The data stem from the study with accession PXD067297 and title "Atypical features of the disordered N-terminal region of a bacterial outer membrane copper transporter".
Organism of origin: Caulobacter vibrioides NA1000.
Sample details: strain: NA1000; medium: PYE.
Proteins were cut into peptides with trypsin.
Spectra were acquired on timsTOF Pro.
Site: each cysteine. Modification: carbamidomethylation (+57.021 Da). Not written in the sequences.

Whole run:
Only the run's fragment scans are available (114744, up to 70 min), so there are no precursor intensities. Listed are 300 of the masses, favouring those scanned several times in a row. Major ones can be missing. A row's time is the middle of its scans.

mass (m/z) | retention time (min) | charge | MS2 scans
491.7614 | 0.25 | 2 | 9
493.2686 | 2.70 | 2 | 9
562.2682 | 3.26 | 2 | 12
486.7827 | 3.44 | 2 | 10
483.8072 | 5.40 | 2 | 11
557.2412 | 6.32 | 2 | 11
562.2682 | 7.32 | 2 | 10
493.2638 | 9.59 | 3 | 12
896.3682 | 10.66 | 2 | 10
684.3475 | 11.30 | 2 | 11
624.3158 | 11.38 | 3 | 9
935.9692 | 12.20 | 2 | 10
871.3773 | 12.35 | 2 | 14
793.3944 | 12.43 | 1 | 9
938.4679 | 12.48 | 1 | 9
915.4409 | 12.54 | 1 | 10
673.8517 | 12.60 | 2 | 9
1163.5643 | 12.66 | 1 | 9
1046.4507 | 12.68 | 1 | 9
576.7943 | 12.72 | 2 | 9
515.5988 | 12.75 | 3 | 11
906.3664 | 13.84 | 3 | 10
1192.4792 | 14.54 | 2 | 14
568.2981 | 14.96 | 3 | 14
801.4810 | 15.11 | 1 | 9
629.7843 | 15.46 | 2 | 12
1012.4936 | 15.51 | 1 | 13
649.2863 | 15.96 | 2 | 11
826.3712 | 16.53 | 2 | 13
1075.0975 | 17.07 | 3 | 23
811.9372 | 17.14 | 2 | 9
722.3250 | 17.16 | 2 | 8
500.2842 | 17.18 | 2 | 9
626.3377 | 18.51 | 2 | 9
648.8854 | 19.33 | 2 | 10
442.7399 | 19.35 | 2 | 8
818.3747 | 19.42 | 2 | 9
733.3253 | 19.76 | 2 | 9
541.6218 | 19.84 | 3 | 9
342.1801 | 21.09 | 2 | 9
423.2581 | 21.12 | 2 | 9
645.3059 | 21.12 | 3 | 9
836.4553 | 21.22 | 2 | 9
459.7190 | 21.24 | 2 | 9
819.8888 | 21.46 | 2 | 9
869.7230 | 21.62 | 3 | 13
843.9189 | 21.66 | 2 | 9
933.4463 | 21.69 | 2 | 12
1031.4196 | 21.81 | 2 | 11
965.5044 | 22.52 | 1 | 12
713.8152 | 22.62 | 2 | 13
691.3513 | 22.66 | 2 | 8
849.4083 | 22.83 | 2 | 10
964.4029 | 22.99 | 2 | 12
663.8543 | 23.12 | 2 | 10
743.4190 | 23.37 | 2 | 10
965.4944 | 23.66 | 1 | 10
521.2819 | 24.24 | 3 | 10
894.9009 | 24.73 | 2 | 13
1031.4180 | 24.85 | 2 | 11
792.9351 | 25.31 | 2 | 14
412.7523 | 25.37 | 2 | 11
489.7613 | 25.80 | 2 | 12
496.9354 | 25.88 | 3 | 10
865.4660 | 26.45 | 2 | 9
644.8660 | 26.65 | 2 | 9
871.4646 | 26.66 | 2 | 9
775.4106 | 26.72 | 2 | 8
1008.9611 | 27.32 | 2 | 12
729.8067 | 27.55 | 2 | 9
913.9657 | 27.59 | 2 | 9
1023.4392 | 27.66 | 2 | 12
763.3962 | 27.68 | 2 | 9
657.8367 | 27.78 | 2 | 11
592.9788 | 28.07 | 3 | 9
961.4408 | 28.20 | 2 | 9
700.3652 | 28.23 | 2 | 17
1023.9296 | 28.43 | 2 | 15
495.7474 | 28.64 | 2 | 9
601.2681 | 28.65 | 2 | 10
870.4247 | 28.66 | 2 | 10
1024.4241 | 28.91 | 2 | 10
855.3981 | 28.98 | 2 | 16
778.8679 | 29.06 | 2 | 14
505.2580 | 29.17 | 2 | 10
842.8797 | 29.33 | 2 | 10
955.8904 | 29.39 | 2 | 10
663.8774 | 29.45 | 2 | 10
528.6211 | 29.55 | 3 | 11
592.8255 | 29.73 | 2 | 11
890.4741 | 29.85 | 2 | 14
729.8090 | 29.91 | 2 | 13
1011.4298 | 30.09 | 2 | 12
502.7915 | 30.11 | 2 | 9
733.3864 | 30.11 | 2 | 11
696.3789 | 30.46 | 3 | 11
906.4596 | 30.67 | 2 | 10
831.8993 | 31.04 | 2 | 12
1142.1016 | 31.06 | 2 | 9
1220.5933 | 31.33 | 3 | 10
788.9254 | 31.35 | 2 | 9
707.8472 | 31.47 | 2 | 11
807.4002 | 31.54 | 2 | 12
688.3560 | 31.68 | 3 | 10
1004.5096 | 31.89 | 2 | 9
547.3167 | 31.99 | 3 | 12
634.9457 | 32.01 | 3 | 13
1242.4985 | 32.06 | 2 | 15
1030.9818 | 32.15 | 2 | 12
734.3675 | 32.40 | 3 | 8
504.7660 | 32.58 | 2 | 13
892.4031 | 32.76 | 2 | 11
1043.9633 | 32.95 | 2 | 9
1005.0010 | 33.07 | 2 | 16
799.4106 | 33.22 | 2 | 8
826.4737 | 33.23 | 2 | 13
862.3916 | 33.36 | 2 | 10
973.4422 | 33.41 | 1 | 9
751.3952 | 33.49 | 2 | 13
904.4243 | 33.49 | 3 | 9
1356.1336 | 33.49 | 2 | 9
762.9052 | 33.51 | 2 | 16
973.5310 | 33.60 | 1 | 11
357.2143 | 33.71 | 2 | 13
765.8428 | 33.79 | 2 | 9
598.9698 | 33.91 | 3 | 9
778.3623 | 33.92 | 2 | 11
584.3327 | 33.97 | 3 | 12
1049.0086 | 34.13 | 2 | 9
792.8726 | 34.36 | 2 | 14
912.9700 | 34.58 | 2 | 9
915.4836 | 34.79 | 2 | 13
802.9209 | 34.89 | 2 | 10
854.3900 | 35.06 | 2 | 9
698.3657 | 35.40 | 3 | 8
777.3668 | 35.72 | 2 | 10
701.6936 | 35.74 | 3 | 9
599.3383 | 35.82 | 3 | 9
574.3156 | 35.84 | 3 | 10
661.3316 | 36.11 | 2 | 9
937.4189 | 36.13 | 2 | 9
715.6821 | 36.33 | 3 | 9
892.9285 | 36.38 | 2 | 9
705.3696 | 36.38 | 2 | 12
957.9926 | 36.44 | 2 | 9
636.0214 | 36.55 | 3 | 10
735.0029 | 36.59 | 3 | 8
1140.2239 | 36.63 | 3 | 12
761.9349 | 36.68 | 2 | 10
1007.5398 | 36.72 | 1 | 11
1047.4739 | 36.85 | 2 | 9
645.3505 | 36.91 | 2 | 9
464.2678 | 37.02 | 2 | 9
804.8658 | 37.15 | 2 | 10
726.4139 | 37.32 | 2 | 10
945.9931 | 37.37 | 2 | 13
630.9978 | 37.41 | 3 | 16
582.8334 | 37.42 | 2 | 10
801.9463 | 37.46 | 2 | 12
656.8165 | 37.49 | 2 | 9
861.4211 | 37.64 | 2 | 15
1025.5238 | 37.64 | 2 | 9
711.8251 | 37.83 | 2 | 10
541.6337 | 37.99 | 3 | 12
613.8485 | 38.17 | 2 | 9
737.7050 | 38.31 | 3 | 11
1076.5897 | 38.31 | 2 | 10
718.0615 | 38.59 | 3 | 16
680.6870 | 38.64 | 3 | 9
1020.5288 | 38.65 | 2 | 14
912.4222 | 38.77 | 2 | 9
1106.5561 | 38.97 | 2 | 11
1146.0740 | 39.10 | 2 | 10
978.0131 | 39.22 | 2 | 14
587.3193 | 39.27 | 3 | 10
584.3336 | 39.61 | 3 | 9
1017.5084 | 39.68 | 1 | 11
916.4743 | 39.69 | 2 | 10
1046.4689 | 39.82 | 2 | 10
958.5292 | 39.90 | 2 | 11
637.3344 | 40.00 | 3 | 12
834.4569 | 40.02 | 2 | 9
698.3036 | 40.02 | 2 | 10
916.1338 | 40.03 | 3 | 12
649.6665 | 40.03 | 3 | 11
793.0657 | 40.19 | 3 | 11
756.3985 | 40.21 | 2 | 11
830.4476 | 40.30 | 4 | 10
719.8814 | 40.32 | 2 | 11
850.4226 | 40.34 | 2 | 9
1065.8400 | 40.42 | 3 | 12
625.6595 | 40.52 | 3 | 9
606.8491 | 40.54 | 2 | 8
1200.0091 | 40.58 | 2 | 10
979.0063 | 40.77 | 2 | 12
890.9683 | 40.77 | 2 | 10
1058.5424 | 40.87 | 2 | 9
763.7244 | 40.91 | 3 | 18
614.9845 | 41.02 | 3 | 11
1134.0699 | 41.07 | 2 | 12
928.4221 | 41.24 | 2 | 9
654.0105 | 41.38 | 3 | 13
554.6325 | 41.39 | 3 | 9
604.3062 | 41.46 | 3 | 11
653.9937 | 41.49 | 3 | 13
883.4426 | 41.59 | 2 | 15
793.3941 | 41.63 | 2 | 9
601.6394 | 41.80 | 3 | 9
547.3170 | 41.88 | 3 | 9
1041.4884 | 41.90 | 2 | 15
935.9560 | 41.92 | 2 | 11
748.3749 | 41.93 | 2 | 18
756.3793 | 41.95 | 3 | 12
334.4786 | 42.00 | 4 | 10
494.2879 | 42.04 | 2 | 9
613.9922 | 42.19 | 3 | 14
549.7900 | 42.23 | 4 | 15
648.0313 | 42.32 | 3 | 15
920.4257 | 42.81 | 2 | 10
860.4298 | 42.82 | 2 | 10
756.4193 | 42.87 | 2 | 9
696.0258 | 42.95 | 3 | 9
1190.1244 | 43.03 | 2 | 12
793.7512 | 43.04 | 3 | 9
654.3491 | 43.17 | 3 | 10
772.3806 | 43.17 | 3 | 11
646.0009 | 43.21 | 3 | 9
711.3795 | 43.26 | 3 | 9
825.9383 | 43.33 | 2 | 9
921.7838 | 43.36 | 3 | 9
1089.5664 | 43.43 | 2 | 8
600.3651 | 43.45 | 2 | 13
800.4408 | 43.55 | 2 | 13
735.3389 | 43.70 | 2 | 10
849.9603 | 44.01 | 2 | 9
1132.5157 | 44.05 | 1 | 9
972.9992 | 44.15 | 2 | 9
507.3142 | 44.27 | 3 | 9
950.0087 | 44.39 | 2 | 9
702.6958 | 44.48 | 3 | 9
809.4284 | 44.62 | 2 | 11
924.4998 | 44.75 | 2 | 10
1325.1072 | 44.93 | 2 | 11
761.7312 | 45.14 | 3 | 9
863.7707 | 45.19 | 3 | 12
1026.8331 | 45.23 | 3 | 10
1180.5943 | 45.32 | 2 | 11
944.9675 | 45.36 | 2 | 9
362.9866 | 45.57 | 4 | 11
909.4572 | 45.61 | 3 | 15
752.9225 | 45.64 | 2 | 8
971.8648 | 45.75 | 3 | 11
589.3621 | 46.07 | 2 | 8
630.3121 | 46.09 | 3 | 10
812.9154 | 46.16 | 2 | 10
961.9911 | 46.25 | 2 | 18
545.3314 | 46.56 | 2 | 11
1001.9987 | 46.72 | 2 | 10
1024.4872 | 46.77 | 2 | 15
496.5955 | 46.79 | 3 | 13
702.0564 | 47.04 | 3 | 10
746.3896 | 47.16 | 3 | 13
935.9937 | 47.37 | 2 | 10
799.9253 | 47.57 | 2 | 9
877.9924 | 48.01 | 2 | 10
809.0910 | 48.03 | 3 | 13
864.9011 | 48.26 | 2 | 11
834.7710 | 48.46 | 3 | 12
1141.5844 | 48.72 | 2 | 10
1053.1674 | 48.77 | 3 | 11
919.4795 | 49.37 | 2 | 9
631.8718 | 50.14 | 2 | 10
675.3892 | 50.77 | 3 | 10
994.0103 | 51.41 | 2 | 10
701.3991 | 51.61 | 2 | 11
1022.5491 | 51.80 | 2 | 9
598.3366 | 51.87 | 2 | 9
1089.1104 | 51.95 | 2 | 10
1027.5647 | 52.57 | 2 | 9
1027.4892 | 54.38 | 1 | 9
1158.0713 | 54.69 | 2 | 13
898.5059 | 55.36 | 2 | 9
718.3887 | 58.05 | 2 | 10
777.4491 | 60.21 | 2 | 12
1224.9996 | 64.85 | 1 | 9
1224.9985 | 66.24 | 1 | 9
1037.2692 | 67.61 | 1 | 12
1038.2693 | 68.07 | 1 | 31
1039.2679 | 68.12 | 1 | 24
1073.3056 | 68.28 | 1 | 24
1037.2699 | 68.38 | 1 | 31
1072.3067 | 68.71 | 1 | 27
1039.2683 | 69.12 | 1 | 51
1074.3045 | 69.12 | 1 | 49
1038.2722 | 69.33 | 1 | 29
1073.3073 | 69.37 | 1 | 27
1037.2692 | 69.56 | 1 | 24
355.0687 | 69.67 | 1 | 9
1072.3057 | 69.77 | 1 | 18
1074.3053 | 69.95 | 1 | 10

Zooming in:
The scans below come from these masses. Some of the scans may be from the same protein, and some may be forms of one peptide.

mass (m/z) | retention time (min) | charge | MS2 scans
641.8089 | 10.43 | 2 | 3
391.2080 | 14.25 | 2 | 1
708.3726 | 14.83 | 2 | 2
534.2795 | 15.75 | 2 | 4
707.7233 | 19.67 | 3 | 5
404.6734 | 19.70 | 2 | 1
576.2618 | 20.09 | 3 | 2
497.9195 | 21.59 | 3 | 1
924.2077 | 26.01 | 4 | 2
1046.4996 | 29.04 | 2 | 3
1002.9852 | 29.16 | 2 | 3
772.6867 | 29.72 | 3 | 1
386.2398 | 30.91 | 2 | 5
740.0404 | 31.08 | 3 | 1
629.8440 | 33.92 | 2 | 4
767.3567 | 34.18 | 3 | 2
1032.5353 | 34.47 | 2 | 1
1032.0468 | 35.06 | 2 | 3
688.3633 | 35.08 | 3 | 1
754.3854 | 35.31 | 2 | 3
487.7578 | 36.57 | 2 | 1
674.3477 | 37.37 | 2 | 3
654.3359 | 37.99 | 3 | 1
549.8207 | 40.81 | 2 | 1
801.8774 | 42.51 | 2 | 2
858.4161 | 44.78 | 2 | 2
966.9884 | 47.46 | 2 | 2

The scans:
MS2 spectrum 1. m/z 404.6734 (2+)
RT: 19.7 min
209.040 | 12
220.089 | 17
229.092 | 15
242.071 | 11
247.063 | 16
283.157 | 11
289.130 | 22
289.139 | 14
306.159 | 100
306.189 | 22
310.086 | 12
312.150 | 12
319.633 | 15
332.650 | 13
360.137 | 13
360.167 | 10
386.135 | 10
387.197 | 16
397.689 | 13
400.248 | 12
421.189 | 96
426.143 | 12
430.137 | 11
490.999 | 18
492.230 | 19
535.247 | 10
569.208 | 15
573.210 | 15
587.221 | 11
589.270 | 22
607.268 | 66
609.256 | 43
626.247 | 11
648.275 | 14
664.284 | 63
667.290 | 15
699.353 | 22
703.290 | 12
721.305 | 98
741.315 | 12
Assignments:
306.159	y(2) +MR
421.189	y(3) +D
607.268	y(4) +W
664.284	y(5) +G
332.650	y(5)++
721.305	y(6) +G
289.130	y(2)-NH3
703.290	y(6)-H2O
Call: SGGWDMR (very high)
Protein: TonB-dependent receptor (CC_0335, Q9AB96)

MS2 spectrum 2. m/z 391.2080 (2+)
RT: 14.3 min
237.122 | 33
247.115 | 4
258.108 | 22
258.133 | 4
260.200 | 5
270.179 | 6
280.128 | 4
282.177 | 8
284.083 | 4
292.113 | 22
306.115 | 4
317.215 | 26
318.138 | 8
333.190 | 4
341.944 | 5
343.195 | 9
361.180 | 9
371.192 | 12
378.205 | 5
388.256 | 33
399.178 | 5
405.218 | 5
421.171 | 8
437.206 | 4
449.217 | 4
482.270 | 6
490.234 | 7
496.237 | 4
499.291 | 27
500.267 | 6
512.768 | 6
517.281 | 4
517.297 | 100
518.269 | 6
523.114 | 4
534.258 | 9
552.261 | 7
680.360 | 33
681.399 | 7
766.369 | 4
Assignments:
260.200	y(2) +LK
317.215	y(3) +G
388.256	y(4) +A
517.297	y(5) +E
680.360	y(6) +Y
499.291	y(5)-H2O
500.267	y(5)-NH3
237.122	a(2)
258.108	internal-EAG
371.192	internal-EAGL
421.171	internal-YEAG
Call: TYEAGLK (very high)
Protein: TonB-dependent receptor (CC_0335, Q9AB96)

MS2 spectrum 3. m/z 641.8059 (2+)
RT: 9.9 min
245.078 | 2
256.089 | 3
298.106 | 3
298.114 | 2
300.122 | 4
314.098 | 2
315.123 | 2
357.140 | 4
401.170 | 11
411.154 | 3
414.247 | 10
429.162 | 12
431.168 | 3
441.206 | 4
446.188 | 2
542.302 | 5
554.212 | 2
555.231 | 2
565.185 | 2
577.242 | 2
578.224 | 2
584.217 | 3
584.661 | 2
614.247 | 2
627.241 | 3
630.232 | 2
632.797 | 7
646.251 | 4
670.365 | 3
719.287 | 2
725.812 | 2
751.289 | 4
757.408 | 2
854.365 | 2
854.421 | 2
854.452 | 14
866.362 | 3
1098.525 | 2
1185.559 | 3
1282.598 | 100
Assignments:
414.247	y(4)
542.302	y(5) +Q
670.365	y(6) +Q
757.408	y(7) +S
854.452	y(8) +P
1098.525	y(10) +DE
1185.559	y(11) +S
300.122	b(3) +PSD
429.162	b(4) +E
411.154	b(4)-H2O
401.170	a(4)
632.797	precursor-H2O++
Call: PSDEPSQQPAAR (very high)
Protein: Magnesium and cobalt efflux protein CorC (corC, A0A0H3C4D4)

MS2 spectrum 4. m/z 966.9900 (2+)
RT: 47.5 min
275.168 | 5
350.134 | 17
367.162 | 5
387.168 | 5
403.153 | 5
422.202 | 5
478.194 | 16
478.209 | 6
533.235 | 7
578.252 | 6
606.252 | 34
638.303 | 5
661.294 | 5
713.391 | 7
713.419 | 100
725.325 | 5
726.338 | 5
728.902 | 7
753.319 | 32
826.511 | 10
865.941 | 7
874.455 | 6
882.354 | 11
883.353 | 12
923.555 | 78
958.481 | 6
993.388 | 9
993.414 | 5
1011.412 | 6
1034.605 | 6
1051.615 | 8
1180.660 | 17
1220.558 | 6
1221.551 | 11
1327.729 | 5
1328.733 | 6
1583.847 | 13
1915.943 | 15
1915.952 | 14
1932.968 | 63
Assignments:
275.168	y(2) +QK
713.419	y(6)
826.511	y(7) +L
923.555	y(8) +P
1051.615	y(9) +Q
1180.660	y(10) +E
1327.729	y(11) +F
1583.847	y(13) +QQ
350.134	b(3) +DAY
478.194	b(4) +Q
606.252	b(5) +Q
753.319	b(6) +F
882.354	b(7) +E
1220.558	b(10) +QPL
993.388	b(8)-NH3
578.252	a(5)
725.325	a(6)
958.481	precursor-NH3++
1932.968	precursor
533.235	internal-QQFE
883.353	b(7) 13C
1328.733	y(11) 13C
Call: DAYQQFEQPLPLLDQK (very high)
Protein: TonB-dependent receptor (CC_0335, Q9AB96)

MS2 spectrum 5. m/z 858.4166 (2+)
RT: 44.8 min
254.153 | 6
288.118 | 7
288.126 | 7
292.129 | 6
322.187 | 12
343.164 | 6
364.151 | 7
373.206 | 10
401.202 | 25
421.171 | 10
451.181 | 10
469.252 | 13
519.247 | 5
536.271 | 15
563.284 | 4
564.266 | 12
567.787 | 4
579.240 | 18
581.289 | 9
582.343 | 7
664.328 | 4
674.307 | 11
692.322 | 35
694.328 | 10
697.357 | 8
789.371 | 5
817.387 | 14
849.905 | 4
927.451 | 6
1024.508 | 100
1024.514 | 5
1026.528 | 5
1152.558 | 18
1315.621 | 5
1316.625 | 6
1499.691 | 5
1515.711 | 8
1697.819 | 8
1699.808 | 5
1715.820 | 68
Assignments:
322.187	y(2) +FR
469.252	y(3) +F
582.343	y(4) +L
697.357	y(5) +D
927.451	y(7) +TE
1024.508	y(8) +P
1152.558	y(9) +Q
1315.621	y(10) +Y
1515.711	y(12) +AE
401.202	b(4)
564.266	b(5) +Y
692.322	b(6) +Q
789.371	b(7) +P
567.787	y(9)-H2O++
254.153	b(3)-H2O
674.307	b(6)-H2O
373.206	a(4)
536.271	a(5)
664.328	a(6)
849.905	precursor-NH3++
1715.820	precursor
288.118	internal-SAE
292.129	internal-YQ
364.151	internal-AEY
421.171	internal-EYQ
451.181	internal-SAEY
1316.625	y(10) 13C
Call: ISAEYQPTEDLFFR (low) or LSAEYQPTEDLFFR (low)
I/L variants: identical fragment masses.
Protein: TonB-dependent receptor (CC_0335, Q9AB96)

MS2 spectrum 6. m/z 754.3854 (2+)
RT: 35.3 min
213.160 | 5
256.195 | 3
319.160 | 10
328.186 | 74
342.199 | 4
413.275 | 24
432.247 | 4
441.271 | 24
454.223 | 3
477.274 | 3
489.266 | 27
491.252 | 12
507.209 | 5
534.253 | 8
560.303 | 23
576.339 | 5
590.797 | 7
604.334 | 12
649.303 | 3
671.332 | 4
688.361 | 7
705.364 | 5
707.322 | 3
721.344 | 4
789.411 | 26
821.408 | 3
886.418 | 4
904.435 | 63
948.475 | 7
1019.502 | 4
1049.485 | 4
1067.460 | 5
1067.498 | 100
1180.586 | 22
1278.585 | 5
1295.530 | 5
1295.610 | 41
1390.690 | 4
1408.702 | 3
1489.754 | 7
Assignments:
319.160	y(3) +GDK
432.247	y(4) +L
489.266	y(5) +G
560.303	y(6) +A
688.361	y(7) +Q
789.411	y(8) +T
904.435	y(9) +D
1067.498	y(10) +Y
534.253	y(10)++
1180.586	y(11) +I
590.797	y(11)++
1295.610	y(12) +D
1408.702	y(13) +L
213.160	b(2) +VL
328.186	b(3) +D
441.271	b(4) +I
604.334	b(5) +Y
948.475	b(8) +DTQ
1019.502	b(9) +A
671.332	y(7)-NH3
886.418	y(9)-H2O
1049.485	y(10)-H2O
1278.585	y(12)-NH3
1390.690	y(13)-H2O
413.275	a(4)
576.339	a(5)
507.209	internal-DIYD
Call: VLDIYDTQAGLGDK (very high)
Protein: TonB-dependent receptor (CC_0335, Q9AB96)

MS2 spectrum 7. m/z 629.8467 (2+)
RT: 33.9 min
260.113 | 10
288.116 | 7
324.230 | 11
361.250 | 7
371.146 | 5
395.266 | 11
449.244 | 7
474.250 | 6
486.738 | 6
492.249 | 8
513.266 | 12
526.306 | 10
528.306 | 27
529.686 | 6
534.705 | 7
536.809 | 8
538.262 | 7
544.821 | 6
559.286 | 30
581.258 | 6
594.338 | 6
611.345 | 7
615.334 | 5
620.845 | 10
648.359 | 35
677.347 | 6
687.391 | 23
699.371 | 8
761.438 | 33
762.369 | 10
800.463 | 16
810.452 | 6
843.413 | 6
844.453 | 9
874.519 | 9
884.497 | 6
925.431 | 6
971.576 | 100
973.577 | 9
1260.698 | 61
Assignments:
361.250	y(3) +TLK
648.359	y(6) +AES
761.438	y(7) +I
874.519	y(8) +I
971.576	y(9) +P
536.809	y(10)++ +T
288.116	b(3) +DAT
611.345	b(6) +PII
528.306	y(10)-NH3++
620.845	precursor-H2O++
324.230	internal-PII
395.266	internal-PIIA
Call: DATPIIAESTLK (very high)
Protein: histidine kinase (CCNA_01846, A0A0H3C988)

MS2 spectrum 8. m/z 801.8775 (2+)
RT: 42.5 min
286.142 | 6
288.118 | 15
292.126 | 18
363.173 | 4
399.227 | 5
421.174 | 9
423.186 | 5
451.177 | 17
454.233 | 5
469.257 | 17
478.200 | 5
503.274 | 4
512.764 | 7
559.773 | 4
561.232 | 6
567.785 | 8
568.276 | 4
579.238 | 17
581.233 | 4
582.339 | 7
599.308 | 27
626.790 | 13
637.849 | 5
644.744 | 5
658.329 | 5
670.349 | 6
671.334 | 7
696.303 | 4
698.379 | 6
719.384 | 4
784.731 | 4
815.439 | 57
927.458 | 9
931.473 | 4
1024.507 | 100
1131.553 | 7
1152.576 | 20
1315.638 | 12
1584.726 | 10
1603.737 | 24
Assignments:
469.257	y(3) +FFR
582.339	y(4) +L
927.458	y(7) +TED
1024.507	y(8) +P
512.764	y(8)++
1152.576	y(9) +Q
1315.638	y(10) +Y
658.329	y(10)++
288.118	b(3) +SAE
451.177	b(4) +Y
579.238	b(5) +Q
567.785	y(9)-H2O++
568.276	y(9)-NH3++
561.232	b(5)-H2O
423.186	a(4)
421.174	internal-EYQ
Call: SAEYQPTEDLFFR (very high)
Protein: TonB-dependent receptor (CC_0335, Q9AB96)

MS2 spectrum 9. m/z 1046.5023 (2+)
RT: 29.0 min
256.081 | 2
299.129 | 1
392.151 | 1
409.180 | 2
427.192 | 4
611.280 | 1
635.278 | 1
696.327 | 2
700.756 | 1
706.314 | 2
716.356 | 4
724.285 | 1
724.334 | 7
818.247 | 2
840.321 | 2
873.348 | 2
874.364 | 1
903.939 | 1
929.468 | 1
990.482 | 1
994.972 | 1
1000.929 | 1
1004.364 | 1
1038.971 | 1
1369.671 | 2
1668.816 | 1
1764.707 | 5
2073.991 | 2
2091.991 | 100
Assignments:
716.356	y(6)
299.129	b(4)
427.192	b(5) +Q
724.334	b(8) +PAE
409.180	b(5)-H2O
706.314	b(8)-H2O
696.327	a(8)
2091.991	precursor
Call: GGPSQPAEPALDGAQPDIERS (low)
Protein: Magnesium and cobalt efflux protein CorC (corC, A0A0H3C4D4), if the peptide is right

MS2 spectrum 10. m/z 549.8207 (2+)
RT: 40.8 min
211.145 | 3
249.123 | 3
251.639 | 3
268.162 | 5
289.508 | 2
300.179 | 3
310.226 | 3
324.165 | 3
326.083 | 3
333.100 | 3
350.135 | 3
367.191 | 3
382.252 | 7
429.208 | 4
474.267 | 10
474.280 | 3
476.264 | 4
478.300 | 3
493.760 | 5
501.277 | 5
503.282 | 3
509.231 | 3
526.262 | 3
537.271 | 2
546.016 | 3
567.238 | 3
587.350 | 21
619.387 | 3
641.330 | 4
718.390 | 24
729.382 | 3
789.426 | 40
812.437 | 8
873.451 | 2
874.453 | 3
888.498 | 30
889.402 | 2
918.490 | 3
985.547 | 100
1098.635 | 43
Assignments:
474.267	y(4)
587.350	y(5) +L
718.390	y(6) +M
789.426	y(7) +A
888.498	y(8) +V
985.547	y(9) +P
211.145	b(2) +LP
1098.635	precursor
641.330	internal-PVAMLE
Call: LPVAMLEVAR (very high)
Protein: histidine kinase (CCNA_01846, A0A0H3C988)

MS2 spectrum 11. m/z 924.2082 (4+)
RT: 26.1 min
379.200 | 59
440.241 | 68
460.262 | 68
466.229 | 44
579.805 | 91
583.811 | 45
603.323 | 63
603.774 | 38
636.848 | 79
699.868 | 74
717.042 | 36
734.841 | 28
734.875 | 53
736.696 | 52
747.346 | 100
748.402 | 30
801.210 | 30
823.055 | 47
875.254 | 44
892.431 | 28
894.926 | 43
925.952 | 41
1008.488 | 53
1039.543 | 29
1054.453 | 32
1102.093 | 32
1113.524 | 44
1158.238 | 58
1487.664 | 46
Assignments:
1054.453	y(9)
747.346	y(14)++
894.926	y(17)++ +PPT
1113.524	y(22)++
748.402	b(7)
579.805	b(11)++
734.875	b(15)++
603.323	b(6)-NH3
Call: RPAPTPQPGQQAPAAPTPAAPPTPPSASQTPYNHSAH (low)
Protein: Bactofilin B BacB (bacB, A0A0H3CDZ6), if the peptide is right

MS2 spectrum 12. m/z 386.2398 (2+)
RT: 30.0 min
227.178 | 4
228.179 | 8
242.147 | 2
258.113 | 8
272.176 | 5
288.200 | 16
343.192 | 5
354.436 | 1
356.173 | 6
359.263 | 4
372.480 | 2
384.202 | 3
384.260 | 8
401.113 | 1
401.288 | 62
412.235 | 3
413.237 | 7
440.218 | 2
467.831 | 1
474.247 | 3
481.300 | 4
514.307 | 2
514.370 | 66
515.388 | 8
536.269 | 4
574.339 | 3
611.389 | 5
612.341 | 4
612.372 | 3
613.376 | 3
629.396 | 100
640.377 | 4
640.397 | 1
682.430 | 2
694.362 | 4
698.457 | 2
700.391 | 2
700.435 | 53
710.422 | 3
Assignments:
288.200	y(2) +LR
401.288	y(3) +L
514.370	y(4) +L
629.396	y(5) +D
700.435	y(6) +A
258.113	b(3) +AAD
384.260	y(3)-NH3
611.389	y(5)-H2O
612.372	y(5)-NH3
682.430	y(6)-H2O
413.237	internal-ADLL
Call: AADLLLR (moderate) or AADLIIR (very low)
I/L variants: identical fragment masses.
Protein: Magnesium and cobalt efflux protein CorC (corC, A0A0H3C4D4)

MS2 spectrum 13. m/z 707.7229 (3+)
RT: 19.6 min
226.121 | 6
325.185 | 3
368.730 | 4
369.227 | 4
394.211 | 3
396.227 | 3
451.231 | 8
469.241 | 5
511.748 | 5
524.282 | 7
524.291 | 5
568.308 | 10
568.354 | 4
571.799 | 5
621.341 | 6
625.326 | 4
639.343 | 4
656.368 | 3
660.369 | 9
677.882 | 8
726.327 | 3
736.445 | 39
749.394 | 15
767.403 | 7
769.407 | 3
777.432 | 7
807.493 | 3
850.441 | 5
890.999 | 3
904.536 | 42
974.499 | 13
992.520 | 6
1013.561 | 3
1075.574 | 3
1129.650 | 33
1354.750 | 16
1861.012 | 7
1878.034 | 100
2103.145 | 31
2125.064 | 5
Assignments:
568.354	y(5)
736.445	y(7) +PA
368.730	y(7)++
807.493	y(8) +A
904.536	y(9) +P
1129.650	y(11) +PQ
1354.750	y(13) +PQ
677.882	y(13)++
777.432	y(15)++ +AQ
890.999	y(17)++ +QV
660.369	y(19)+++ +TP
469.241	b(5)
568.308	b(6) +V
639.343	b(7) +A
767.403	b(8) +Q
992.520	b(10) +PQ
1878.034	b(19)
1861.012	y(18)-NH3
226.121	b(3)-H2O
451.231	b(5)-H2O
621.341	b(7)-H2O
749.394	b(8)-H2O
974.499	b(10)-H2O
325.185	internal-PQV
394.211	internal-PQPA
396.227	internal-PQVA
524.282	internal-PQVAQ
Call: AATPQVAQPQPQPAPAPARPK (very high)
Protein: Bactofilin B BacB (bacB, A0A0H3CDZ6)

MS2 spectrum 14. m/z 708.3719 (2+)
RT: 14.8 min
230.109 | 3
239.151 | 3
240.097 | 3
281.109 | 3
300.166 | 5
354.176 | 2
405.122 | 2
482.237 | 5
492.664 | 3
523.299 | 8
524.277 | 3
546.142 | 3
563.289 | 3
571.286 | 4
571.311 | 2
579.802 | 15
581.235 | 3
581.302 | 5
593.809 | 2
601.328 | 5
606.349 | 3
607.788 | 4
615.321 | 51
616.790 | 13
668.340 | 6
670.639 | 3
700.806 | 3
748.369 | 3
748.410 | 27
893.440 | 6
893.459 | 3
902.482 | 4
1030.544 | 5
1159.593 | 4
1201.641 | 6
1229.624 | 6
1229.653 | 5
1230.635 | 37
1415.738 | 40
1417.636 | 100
Assignments:
571.286	y(6)
668.340	y(7) +P
893.440	y(9) +PQ
523.299	b(5)
748.410	b(7) +PQ
902.482	b(9) +PG
1030.544	b(10) +Q
579.802	b(11)++ +Q
1229.624	b(12) +A
615.321	b(12)++
1201.641	a(12)
1415.738	precursor
482.237	internal-PGQQA
Call: RPAPTPQPGQQAPA (very high)
Protein: Bactofilin B BacB (bacB, A0A0H3CDZ6)

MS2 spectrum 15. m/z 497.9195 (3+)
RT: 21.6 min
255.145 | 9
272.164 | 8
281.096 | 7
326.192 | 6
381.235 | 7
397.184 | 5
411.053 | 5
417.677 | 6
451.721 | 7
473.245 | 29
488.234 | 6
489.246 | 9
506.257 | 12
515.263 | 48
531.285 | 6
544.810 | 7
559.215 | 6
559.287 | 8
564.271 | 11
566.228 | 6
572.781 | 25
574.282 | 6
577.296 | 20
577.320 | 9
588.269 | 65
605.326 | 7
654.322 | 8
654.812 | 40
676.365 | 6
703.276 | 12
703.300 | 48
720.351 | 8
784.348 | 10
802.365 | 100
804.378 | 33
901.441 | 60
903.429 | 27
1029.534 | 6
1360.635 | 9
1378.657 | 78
Assignments:
473.245	y(4)
588.269	y(5) +D
703.300	y(6) +D
802.365	y(7) +V
901.441	y(8) +V
1029.534	y(9) +K
515.263	y(9)++
572.781	y(10)++ +D
654.322	y(11)++ +Y
1378.657	y(12) +A
255.145	y(2)-NH3
784.348	y(7)-H2O
506.257	y(9)-H2O++
564.271	y(10)-NH3++
1360.635	y(12)-H2O
574.282	b(5)-NH3
Call: LAYDKVVDDSNPR (very high)
Protein: TonB-dependent receptor (CC_0335, Q9AB96)

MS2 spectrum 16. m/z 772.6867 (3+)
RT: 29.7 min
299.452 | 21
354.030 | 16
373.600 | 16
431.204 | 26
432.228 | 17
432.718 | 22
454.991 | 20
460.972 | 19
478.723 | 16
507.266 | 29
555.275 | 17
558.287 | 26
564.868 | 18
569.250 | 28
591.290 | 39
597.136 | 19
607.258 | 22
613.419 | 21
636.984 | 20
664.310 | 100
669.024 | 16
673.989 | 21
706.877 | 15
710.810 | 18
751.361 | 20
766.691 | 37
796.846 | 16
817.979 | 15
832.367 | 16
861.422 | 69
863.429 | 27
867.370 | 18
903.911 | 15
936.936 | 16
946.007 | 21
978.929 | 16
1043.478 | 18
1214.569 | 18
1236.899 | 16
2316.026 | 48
Assignments:
507.266	y(4)
861.422	y(8)
431.204	y(8)++
569.250	y(10)++ +M[Oxidation]E
867.370	b(8)
978.929	b(18)++
796.846	b(15)-NH3++
832.367	b(16)-NH3++
766.691	precursor-H2O+++
Call: VDGDITHEQLAM[Oxidation]EPGAEFQGR (high)
Protein: Bactofilin B BacB (bacB, A0A0H3CDZ6)

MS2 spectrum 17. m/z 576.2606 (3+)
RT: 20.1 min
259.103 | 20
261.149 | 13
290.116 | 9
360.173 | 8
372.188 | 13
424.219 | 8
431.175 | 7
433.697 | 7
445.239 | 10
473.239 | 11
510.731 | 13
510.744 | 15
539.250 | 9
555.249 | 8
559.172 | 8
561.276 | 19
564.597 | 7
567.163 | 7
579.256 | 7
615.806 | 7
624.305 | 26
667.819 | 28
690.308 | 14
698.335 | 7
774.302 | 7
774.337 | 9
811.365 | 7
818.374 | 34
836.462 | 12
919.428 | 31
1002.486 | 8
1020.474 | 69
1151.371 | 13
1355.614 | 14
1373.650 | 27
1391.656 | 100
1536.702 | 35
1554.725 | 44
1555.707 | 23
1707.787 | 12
Assignments:
424.219	y(3) +YNK
561.276	y(4) +H
818.374	y(7) +GAE
919.428	y(8) +T
1020.474	y(9) +T
510.744	y(9)++
624.305	y(11)++ +NL
667.819	y(12)++ +S
1391.656	y(13) +G
1554.725	y(14) +Y
1373.650	y(13)-H2O
1536.702	y(14)-H2O
259.103	internal-GSN
372.188	internal-GSNL
Call: DGYGSNLTTGAEHYNK (very high)
Protein: TonB-dependent receptor (CC_0335, Q9AB96)

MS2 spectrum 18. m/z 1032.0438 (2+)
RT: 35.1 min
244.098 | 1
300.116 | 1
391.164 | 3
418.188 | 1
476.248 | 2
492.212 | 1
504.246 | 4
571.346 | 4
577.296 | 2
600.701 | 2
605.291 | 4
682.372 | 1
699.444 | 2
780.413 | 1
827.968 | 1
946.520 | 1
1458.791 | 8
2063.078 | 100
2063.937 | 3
Assignments:
571.346	y(5)
699.444	y(6) +K
1458.791	y(13)
780.413	y(14)++ +T
391.164	b(4)
504.246	b(5) +I
605.291	b(6) +T
827.968	y(15)-H2O++
476.248	a(5)
577.296	a(6)
2063.078	precursor
Call: GDAFITPQTVNGYKPEVVK (high)
Protein: TonB-dependent receptor (CC_0335, Q9AB96)

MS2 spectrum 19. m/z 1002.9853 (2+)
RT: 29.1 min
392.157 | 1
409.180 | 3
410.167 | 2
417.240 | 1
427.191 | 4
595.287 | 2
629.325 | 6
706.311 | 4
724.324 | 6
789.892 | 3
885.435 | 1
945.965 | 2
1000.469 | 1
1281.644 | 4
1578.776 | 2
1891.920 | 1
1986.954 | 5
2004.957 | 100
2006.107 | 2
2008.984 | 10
Assignments:
417.240	y(3) +IER
629.325	y(5) +PD
885.435	y(8) +GAQ
1000.469	y(9) +D
1281.644	y(12) +PAL
1578.776	y(15) +PAE
789.892	y(15)++
945.965	y(18)++ +PSQ
427.191	b(5)
595.287	b(7) +PA
724.324	b(8) +E
409.180	b(5)-H2O
410.167	b(5)-NH3
706.311	b(8)-H2O
2004.957	precursor
Call: GGPSQPAEPALDGAQPDIER (high)
Protein: Magnesium and cobalt efflux protein CorC (corC, A0A0H3C4D4)

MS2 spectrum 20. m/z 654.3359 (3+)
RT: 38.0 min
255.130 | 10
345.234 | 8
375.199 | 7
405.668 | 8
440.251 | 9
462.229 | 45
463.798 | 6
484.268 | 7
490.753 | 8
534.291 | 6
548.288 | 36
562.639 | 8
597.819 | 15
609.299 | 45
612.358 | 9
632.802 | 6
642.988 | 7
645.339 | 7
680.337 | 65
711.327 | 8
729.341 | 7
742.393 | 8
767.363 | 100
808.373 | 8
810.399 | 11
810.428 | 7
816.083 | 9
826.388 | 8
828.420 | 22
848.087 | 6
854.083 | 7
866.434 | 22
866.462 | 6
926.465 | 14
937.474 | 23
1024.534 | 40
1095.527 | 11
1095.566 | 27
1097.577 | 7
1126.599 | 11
Assignments:
375.199	y(3) +AER
462.229	y(4) +S
609.299	y(5) +F
680.337	y(6) +A
767.363	y(7) +S
866.434	y(8) +V
937.474	y(9) +A
729.341	b(6)
828.420	b(7) +V
1024.534	b(9) +PV
1095.566	b(10) +A
548.288	b(10)++
597.819	b(11)++ +V
711.327	b(6)-H2O
810.399	b(7)-H2O
440.251	internal-KDVP
Call: EENLKDVPVAVSAFSAER (very high)
Protein: TonB-dependent receptor (CC_0335, Q9AB96)

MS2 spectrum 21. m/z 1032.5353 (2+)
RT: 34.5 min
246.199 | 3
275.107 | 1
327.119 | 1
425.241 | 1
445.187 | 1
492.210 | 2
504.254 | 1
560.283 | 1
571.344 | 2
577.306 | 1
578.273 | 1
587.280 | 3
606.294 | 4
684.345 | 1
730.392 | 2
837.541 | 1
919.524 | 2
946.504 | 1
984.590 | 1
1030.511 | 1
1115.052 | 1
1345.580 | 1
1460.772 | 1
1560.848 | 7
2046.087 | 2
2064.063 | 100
Assignments:
571.344	y(5)
919.524	y(8) +GYK
730.392	y(13)++
1560.848	y(14) +T
946.504	y(17)++ +AFI
504.254	b(5)
1030.511	b(10)
587.280	b(6)-H2O
684.345	b(7)-H2O
2064.063	precursor
Call: GDAFITPQTVN[Deamidated]GYKPEVVK (high)
Protein: TonB-dependent receptor (CC_0335, Q9AB96)

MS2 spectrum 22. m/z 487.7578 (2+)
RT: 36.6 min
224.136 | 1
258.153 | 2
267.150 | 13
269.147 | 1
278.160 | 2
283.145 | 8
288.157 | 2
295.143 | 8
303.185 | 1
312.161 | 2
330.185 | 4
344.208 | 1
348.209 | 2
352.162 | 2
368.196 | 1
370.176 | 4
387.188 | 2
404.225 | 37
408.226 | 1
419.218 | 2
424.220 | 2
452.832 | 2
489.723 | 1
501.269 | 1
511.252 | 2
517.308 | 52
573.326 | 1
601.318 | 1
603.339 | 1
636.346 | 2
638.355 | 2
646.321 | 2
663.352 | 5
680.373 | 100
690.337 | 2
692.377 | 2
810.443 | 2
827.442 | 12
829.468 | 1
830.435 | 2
Assignments:
404.225	y(4)
517.308	y(5) +L
680.373	y(6) +Y
827.442	y(7) +F
295.143	b(2) +FF
258.153	y(2)-H2O
663.352	y(6)-NH3
267.150	a(2)
424.220	internal-FYL
Call: FFYLGATR (very high)
Protein: TonB-dependent receptor (CC_0335, Q9AB96)

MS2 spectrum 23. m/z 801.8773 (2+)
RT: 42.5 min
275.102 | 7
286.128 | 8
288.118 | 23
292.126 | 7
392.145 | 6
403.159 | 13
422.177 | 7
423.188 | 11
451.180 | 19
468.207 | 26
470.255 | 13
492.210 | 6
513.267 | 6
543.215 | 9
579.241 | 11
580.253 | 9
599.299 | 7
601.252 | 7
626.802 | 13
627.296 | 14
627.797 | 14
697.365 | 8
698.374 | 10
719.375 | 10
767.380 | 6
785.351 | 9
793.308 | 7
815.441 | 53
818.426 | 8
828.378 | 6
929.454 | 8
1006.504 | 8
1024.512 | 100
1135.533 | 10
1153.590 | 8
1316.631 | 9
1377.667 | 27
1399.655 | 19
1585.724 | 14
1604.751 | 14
The same precursor as scan 8 and at about the same time. The peaks in common include that scan's b(3), b(4), b(5) and y(8).
Assignments:
697.365	y(5)
1024.512	y(8) +PTE
288.118	b(3) +SAE
451.180	b(4) +Y
579.241	b(5) +Q
1006.504	y(8)-H2O
1135.533	y(9)-NH3
423.188	a(4)
492.210	internal-AEYQ
Call: SAEYQPTEDLFFR (moderate)
Protein: TonB-dependent receptor (CC_0335, Q9AB96), if the peptide is right

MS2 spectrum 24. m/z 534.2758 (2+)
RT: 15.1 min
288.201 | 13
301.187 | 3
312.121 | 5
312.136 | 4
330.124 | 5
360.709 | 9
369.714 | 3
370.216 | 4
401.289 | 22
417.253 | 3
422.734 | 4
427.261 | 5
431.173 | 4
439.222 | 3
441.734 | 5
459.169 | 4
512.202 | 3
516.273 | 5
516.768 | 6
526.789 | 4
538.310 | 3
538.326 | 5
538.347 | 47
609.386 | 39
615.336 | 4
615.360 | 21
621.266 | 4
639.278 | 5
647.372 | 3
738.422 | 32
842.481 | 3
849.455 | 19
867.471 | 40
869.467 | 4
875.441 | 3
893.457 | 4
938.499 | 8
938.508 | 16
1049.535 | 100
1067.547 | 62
Assignments:
288.201	y(2) +IR
401.289	y(3) +I
538.347	y(4) +H
609.386	y(5) +A
738.422	y(6) +E
369.714	y(6)++
867.471	y(7) +E
938.508	y(8) +A
330.124	b(3) +EAE
459.169	b(4) +E
360.709	y(6)-H2O++
849.455	y(7)-H2O
312.121	b(3)-H2O
512.202	b(5)-H2O
875.441	b(8)-H2O
431.173	a(4)
1067.547	precursor
Call: EAEEAHIIR (very high)
Protein: histidine kinase (CCNA_01846, A0A0H3C988)

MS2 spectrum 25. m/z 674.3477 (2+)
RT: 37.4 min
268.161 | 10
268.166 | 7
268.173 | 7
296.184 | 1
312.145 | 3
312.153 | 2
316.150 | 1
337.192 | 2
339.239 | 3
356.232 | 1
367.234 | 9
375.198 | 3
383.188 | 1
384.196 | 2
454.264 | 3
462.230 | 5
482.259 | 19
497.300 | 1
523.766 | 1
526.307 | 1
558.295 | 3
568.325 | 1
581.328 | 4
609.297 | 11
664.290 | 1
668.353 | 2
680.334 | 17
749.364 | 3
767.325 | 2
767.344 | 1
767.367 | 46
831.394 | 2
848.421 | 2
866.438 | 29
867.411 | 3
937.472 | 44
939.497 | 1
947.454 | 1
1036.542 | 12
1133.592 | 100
Against scan 20, this peptide measures about 613.31 Da lighter. The peaks in common include scan 20's y(3), y(4), y(5), y(6), y(7), y(8) and y(9). Shifted by that mass: that scan's b(10) to 482.259 (b(5) here).
Assignments:
375.198	y(3) +AER
462.230	y(4) +S
609.297	y(5) +F
680.334	y(6) +A
767.367	y(7) +S
866.438	y(8) +V
937.472	y(9) +A
1036.542	y(10) +V
1133.592	y(11) +P
312.153	b(3) +DVP
482.259	b(5) +VA
581.328	b(6) +V
668.353	b(7) +S
848.421	y(8)-H2O
558.295	y(11)-H2O++
454.264	a(5)
268.166	internal-PVA
367.234	internal-VPVA
Call: DVPVAVSAFSAER (very high)
Protein: TonB-dependent receptor (CC_0335, Q9AB96)

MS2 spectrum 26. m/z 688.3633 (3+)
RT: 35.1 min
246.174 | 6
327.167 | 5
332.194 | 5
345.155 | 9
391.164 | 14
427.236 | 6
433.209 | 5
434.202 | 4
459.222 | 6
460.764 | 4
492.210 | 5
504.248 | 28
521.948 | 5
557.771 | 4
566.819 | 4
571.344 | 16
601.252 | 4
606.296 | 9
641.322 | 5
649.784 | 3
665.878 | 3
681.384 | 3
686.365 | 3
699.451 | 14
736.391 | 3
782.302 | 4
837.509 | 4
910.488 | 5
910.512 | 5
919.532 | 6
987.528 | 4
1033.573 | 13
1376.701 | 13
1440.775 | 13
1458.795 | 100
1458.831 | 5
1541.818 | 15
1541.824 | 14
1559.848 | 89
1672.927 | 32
The same neutral mass as scan 18, at another charge and at about the same time. Recurring here: scan 18's b(4), b(5), y(5), y(6) and y(13).
Assignments:
571.344	y(5)
699.451	y(6) +K
919.532	y(8) +GY
1033.573	y(9) +N
566.819	y(10)++ +V
681.384	y(12)++ +QT
1458.795	y(13) +P
1559.848	y(14) +T
1672.927	y(15) +I
910.512	y(16)++ +F
391.164	b(4)
504.248	b(5) +I
1440.775	y(13)-H2O
1541.824	y(14)-H2O
327.167	internal-TPQ
Call: GDAFITPQTVNGYKPEVVK (very high)
Protein: TonB-dependent receptor (CC_0335, Q9AB96)

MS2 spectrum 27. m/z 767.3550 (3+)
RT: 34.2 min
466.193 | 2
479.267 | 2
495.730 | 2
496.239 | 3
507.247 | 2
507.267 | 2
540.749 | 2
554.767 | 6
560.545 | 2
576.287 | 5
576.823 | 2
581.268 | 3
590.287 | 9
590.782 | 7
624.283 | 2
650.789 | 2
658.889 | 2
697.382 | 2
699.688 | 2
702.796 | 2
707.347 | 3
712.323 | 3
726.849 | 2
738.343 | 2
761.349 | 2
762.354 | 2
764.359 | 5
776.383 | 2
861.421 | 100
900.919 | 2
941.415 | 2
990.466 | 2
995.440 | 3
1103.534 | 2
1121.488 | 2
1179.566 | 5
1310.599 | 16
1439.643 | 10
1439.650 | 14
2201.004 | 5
Assignments:
507.267	y(4)
707.347	y(6) +AE
764.359	y(7) +G
861.421	y(8) +P
990.466	y(9) +E
495.730	y(9)++
1121.488	y(10) +M
900.919	y(16)++
2201.004	y(20)
738.343	b(7)
995.440	b(9) +EQ
554.767	b(10)++ +L
1179.566	b(11) +A
590.287	b(11)++
1310.599	b(12) +M
1439.650	b(13) +E
761.349	precursor-H2O+++
Call: VDGDITHEQLAMEPGAEFQGR (very high)
Protein: Bactofilin B BacB (bacB, A0A0H3CDZ6)

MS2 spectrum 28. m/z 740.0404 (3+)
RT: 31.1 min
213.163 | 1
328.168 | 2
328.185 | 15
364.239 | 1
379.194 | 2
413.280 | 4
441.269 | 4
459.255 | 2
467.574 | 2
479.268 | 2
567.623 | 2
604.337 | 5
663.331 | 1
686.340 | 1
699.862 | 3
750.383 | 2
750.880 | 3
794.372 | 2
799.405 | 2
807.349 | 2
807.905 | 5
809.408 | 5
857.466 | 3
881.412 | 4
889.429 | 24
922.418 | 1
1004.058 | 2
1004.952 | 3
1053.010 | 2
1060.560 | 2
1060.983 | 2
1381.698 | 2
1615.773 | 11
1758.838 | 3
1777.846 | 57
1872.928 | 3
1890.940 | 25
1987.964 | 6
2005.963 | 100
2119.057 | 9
Against scan 6, this peptide measures about 710.34 Da heavier. Shared peaks include scan 6's b(2), b(3), b(4) and b(5). Moved by the same mass, divided by the ion's charge: that scan's y(10) to 1777.846 (y(16) here), y(10)++ to 889.429 (y(16)++ here), y(11) to 1890.940 (y(17) here), y(12) to 2005.963 (y(18) here), y(13) to 2119.057 (y(19) here).
Assignments:
379.194	y(3) +MTK
857.466	y(7)
699.862	y(13)++
750.383	y(14)++ +T
807.905	y(15)++ +D
1777.846	y(16) +Y
889.429	y(16)++
1890.940	y(17) +I
2005.963	y(18) +D
2119.057	y(19) +L
213.163	b(2) +VL
328.185	b(3) +D
441.269	b(4) +I
604.337	b(5) +Y
1381.698	y(13)-NH3
1872.928	y(17)-H2O
1987.964	y(18)-H2O
Call: VLDIYDTQAGLGDKNHVMTK (high)
Protein: TonB-dependent receptor (CC_0335, Q9AB96)

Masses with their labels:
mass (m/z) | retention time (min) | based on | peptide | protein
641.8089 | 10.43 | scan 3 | PSDEPSQQPAAR | corC
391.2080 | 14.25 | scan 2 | TYEAGLK | TonB-dependent receptor (Q9AB96)
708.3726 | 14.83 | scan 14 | RPAPTPQPGQQAPA | bacB
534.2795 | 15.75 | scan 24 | EAEEAHIIR | histidine kinase (A0A0H3C988)
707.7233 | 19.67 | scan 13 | AATPQVAQPQPQPAPAPARPK | bacB
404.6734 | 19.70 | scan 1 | SGGWDMR | TonB-dependent receptor (Q9AB96)
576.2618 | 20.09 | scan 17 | DGYGSNLTTGAEHYNK | TonB-dependent receptor (Q9AB96)
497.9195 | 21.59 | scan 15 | LAYDKVVDDSNPR | TonB-dependent receptor (Q9AB96)
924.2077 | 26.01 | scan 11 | RPAPTPQPGQQAPAAPTPAAPPTPPSASQTPYNHSAH (uncertain) | bacB, if the peptide is right
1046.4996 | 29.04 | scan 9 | GGPSQPAEPALDGAQPDIERS (uncertain) | corC, if the peptide is right
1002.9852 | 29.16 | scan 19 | GGPSQPAEPALDGAQPDIER | corC
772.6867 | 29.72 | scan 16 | VDGDITHEQLAM[Oxidation]EPGAEFQGR | bacB
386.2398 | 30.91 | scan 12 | AADLLLR (I or L uncertain) | corC
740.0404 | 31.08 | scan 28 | VLDIYDTQAGLGDKNHVMTK | TonB-dependent receptor (Q9AB96)
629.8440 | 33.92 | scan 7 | DATPIIAESTLK | histidine kinase (A0A0H3C988)
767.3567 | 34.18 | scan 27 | VDGDITHEQLAMEPGAEFQGR | bacB
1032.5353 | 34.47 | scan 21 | GDAFITPQTVN[Deamidated]GYKPEVVK | TonB-dependent receptor (Q9AB96)
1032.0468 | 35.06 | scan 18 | GDAFITPQTVNGYKPEVVK | TonB-dependent receptor (Q9AB96)
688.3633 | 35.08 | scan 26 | GDAFITPQTVNGYKPEVVK | TonB-dependent receptor (Q9AB96)
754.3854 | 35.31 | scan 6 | VLDIYDTQAGLGDK | TonB-dependent receptor (Q9AB96)
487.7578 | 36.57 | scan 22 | FFYLGATR | TonB-dependent receptor (Q9AB96)
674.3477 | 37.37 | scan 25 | DVPVAVSAFSAER | TonB-dependent receptor (Q9AB96)
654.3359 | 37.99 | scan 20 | EENLKDVPVAVSAFSAER | TonB-dependent receptor (Q9AB96)
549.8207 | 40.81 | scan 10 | LPVAMLEVAR | histidine kinase (A0A0H3C988)
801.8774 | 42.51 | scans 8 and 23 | SAEYQPTEDLFFR | TonB-dependent receptor (Q9AB96)
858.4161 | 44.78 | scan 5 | ISAEYQPTEDLFFR (I or L uncertain) | TonB-dependent receptor (Q9AB96)
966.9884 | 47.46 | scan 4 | DAYQQFEQPLPLLDQK | TonB-dependent receptor (Q9AB96)

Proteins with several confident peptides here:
- Scans 1, 2, 4, 5, 6, 8, 15, 17, 18, 20, 21, 22, 25, 26 and 28: 13 peptides of TonB-dependent receptor (CC_0335, Q9AB96). These scans cover residues 125-142, 289-304, 311-337, 352-371, 509-516, 569-601 and 743-758 of its 824 residues. Scan 23 may belong here too.
- Scans 3, 12 and 19: 3 peptides of Magnesium and cobalt efflux protein CorC (corC, A0A0H3C4D4). These scans cover residues 2-13, 153-159 and 288-307 of its 308 residues. Scan 9 may belong here too.
- Scans 7, 10 and 24: 3 peptides of histidine kinase (CCNA_01846, A0A0H3C988). These scans cover residues 220-228, 332-343 and 437-446 of its 448 residues.
- Scans 13, 14, 16 and 27: 3 peptides of Bactofilin B BacB (bacB, A0A0H3CDZ6). These scans cover residues 22-42, 118-138 and 144-157 of its 180 residues. Scan 11 may belong here too.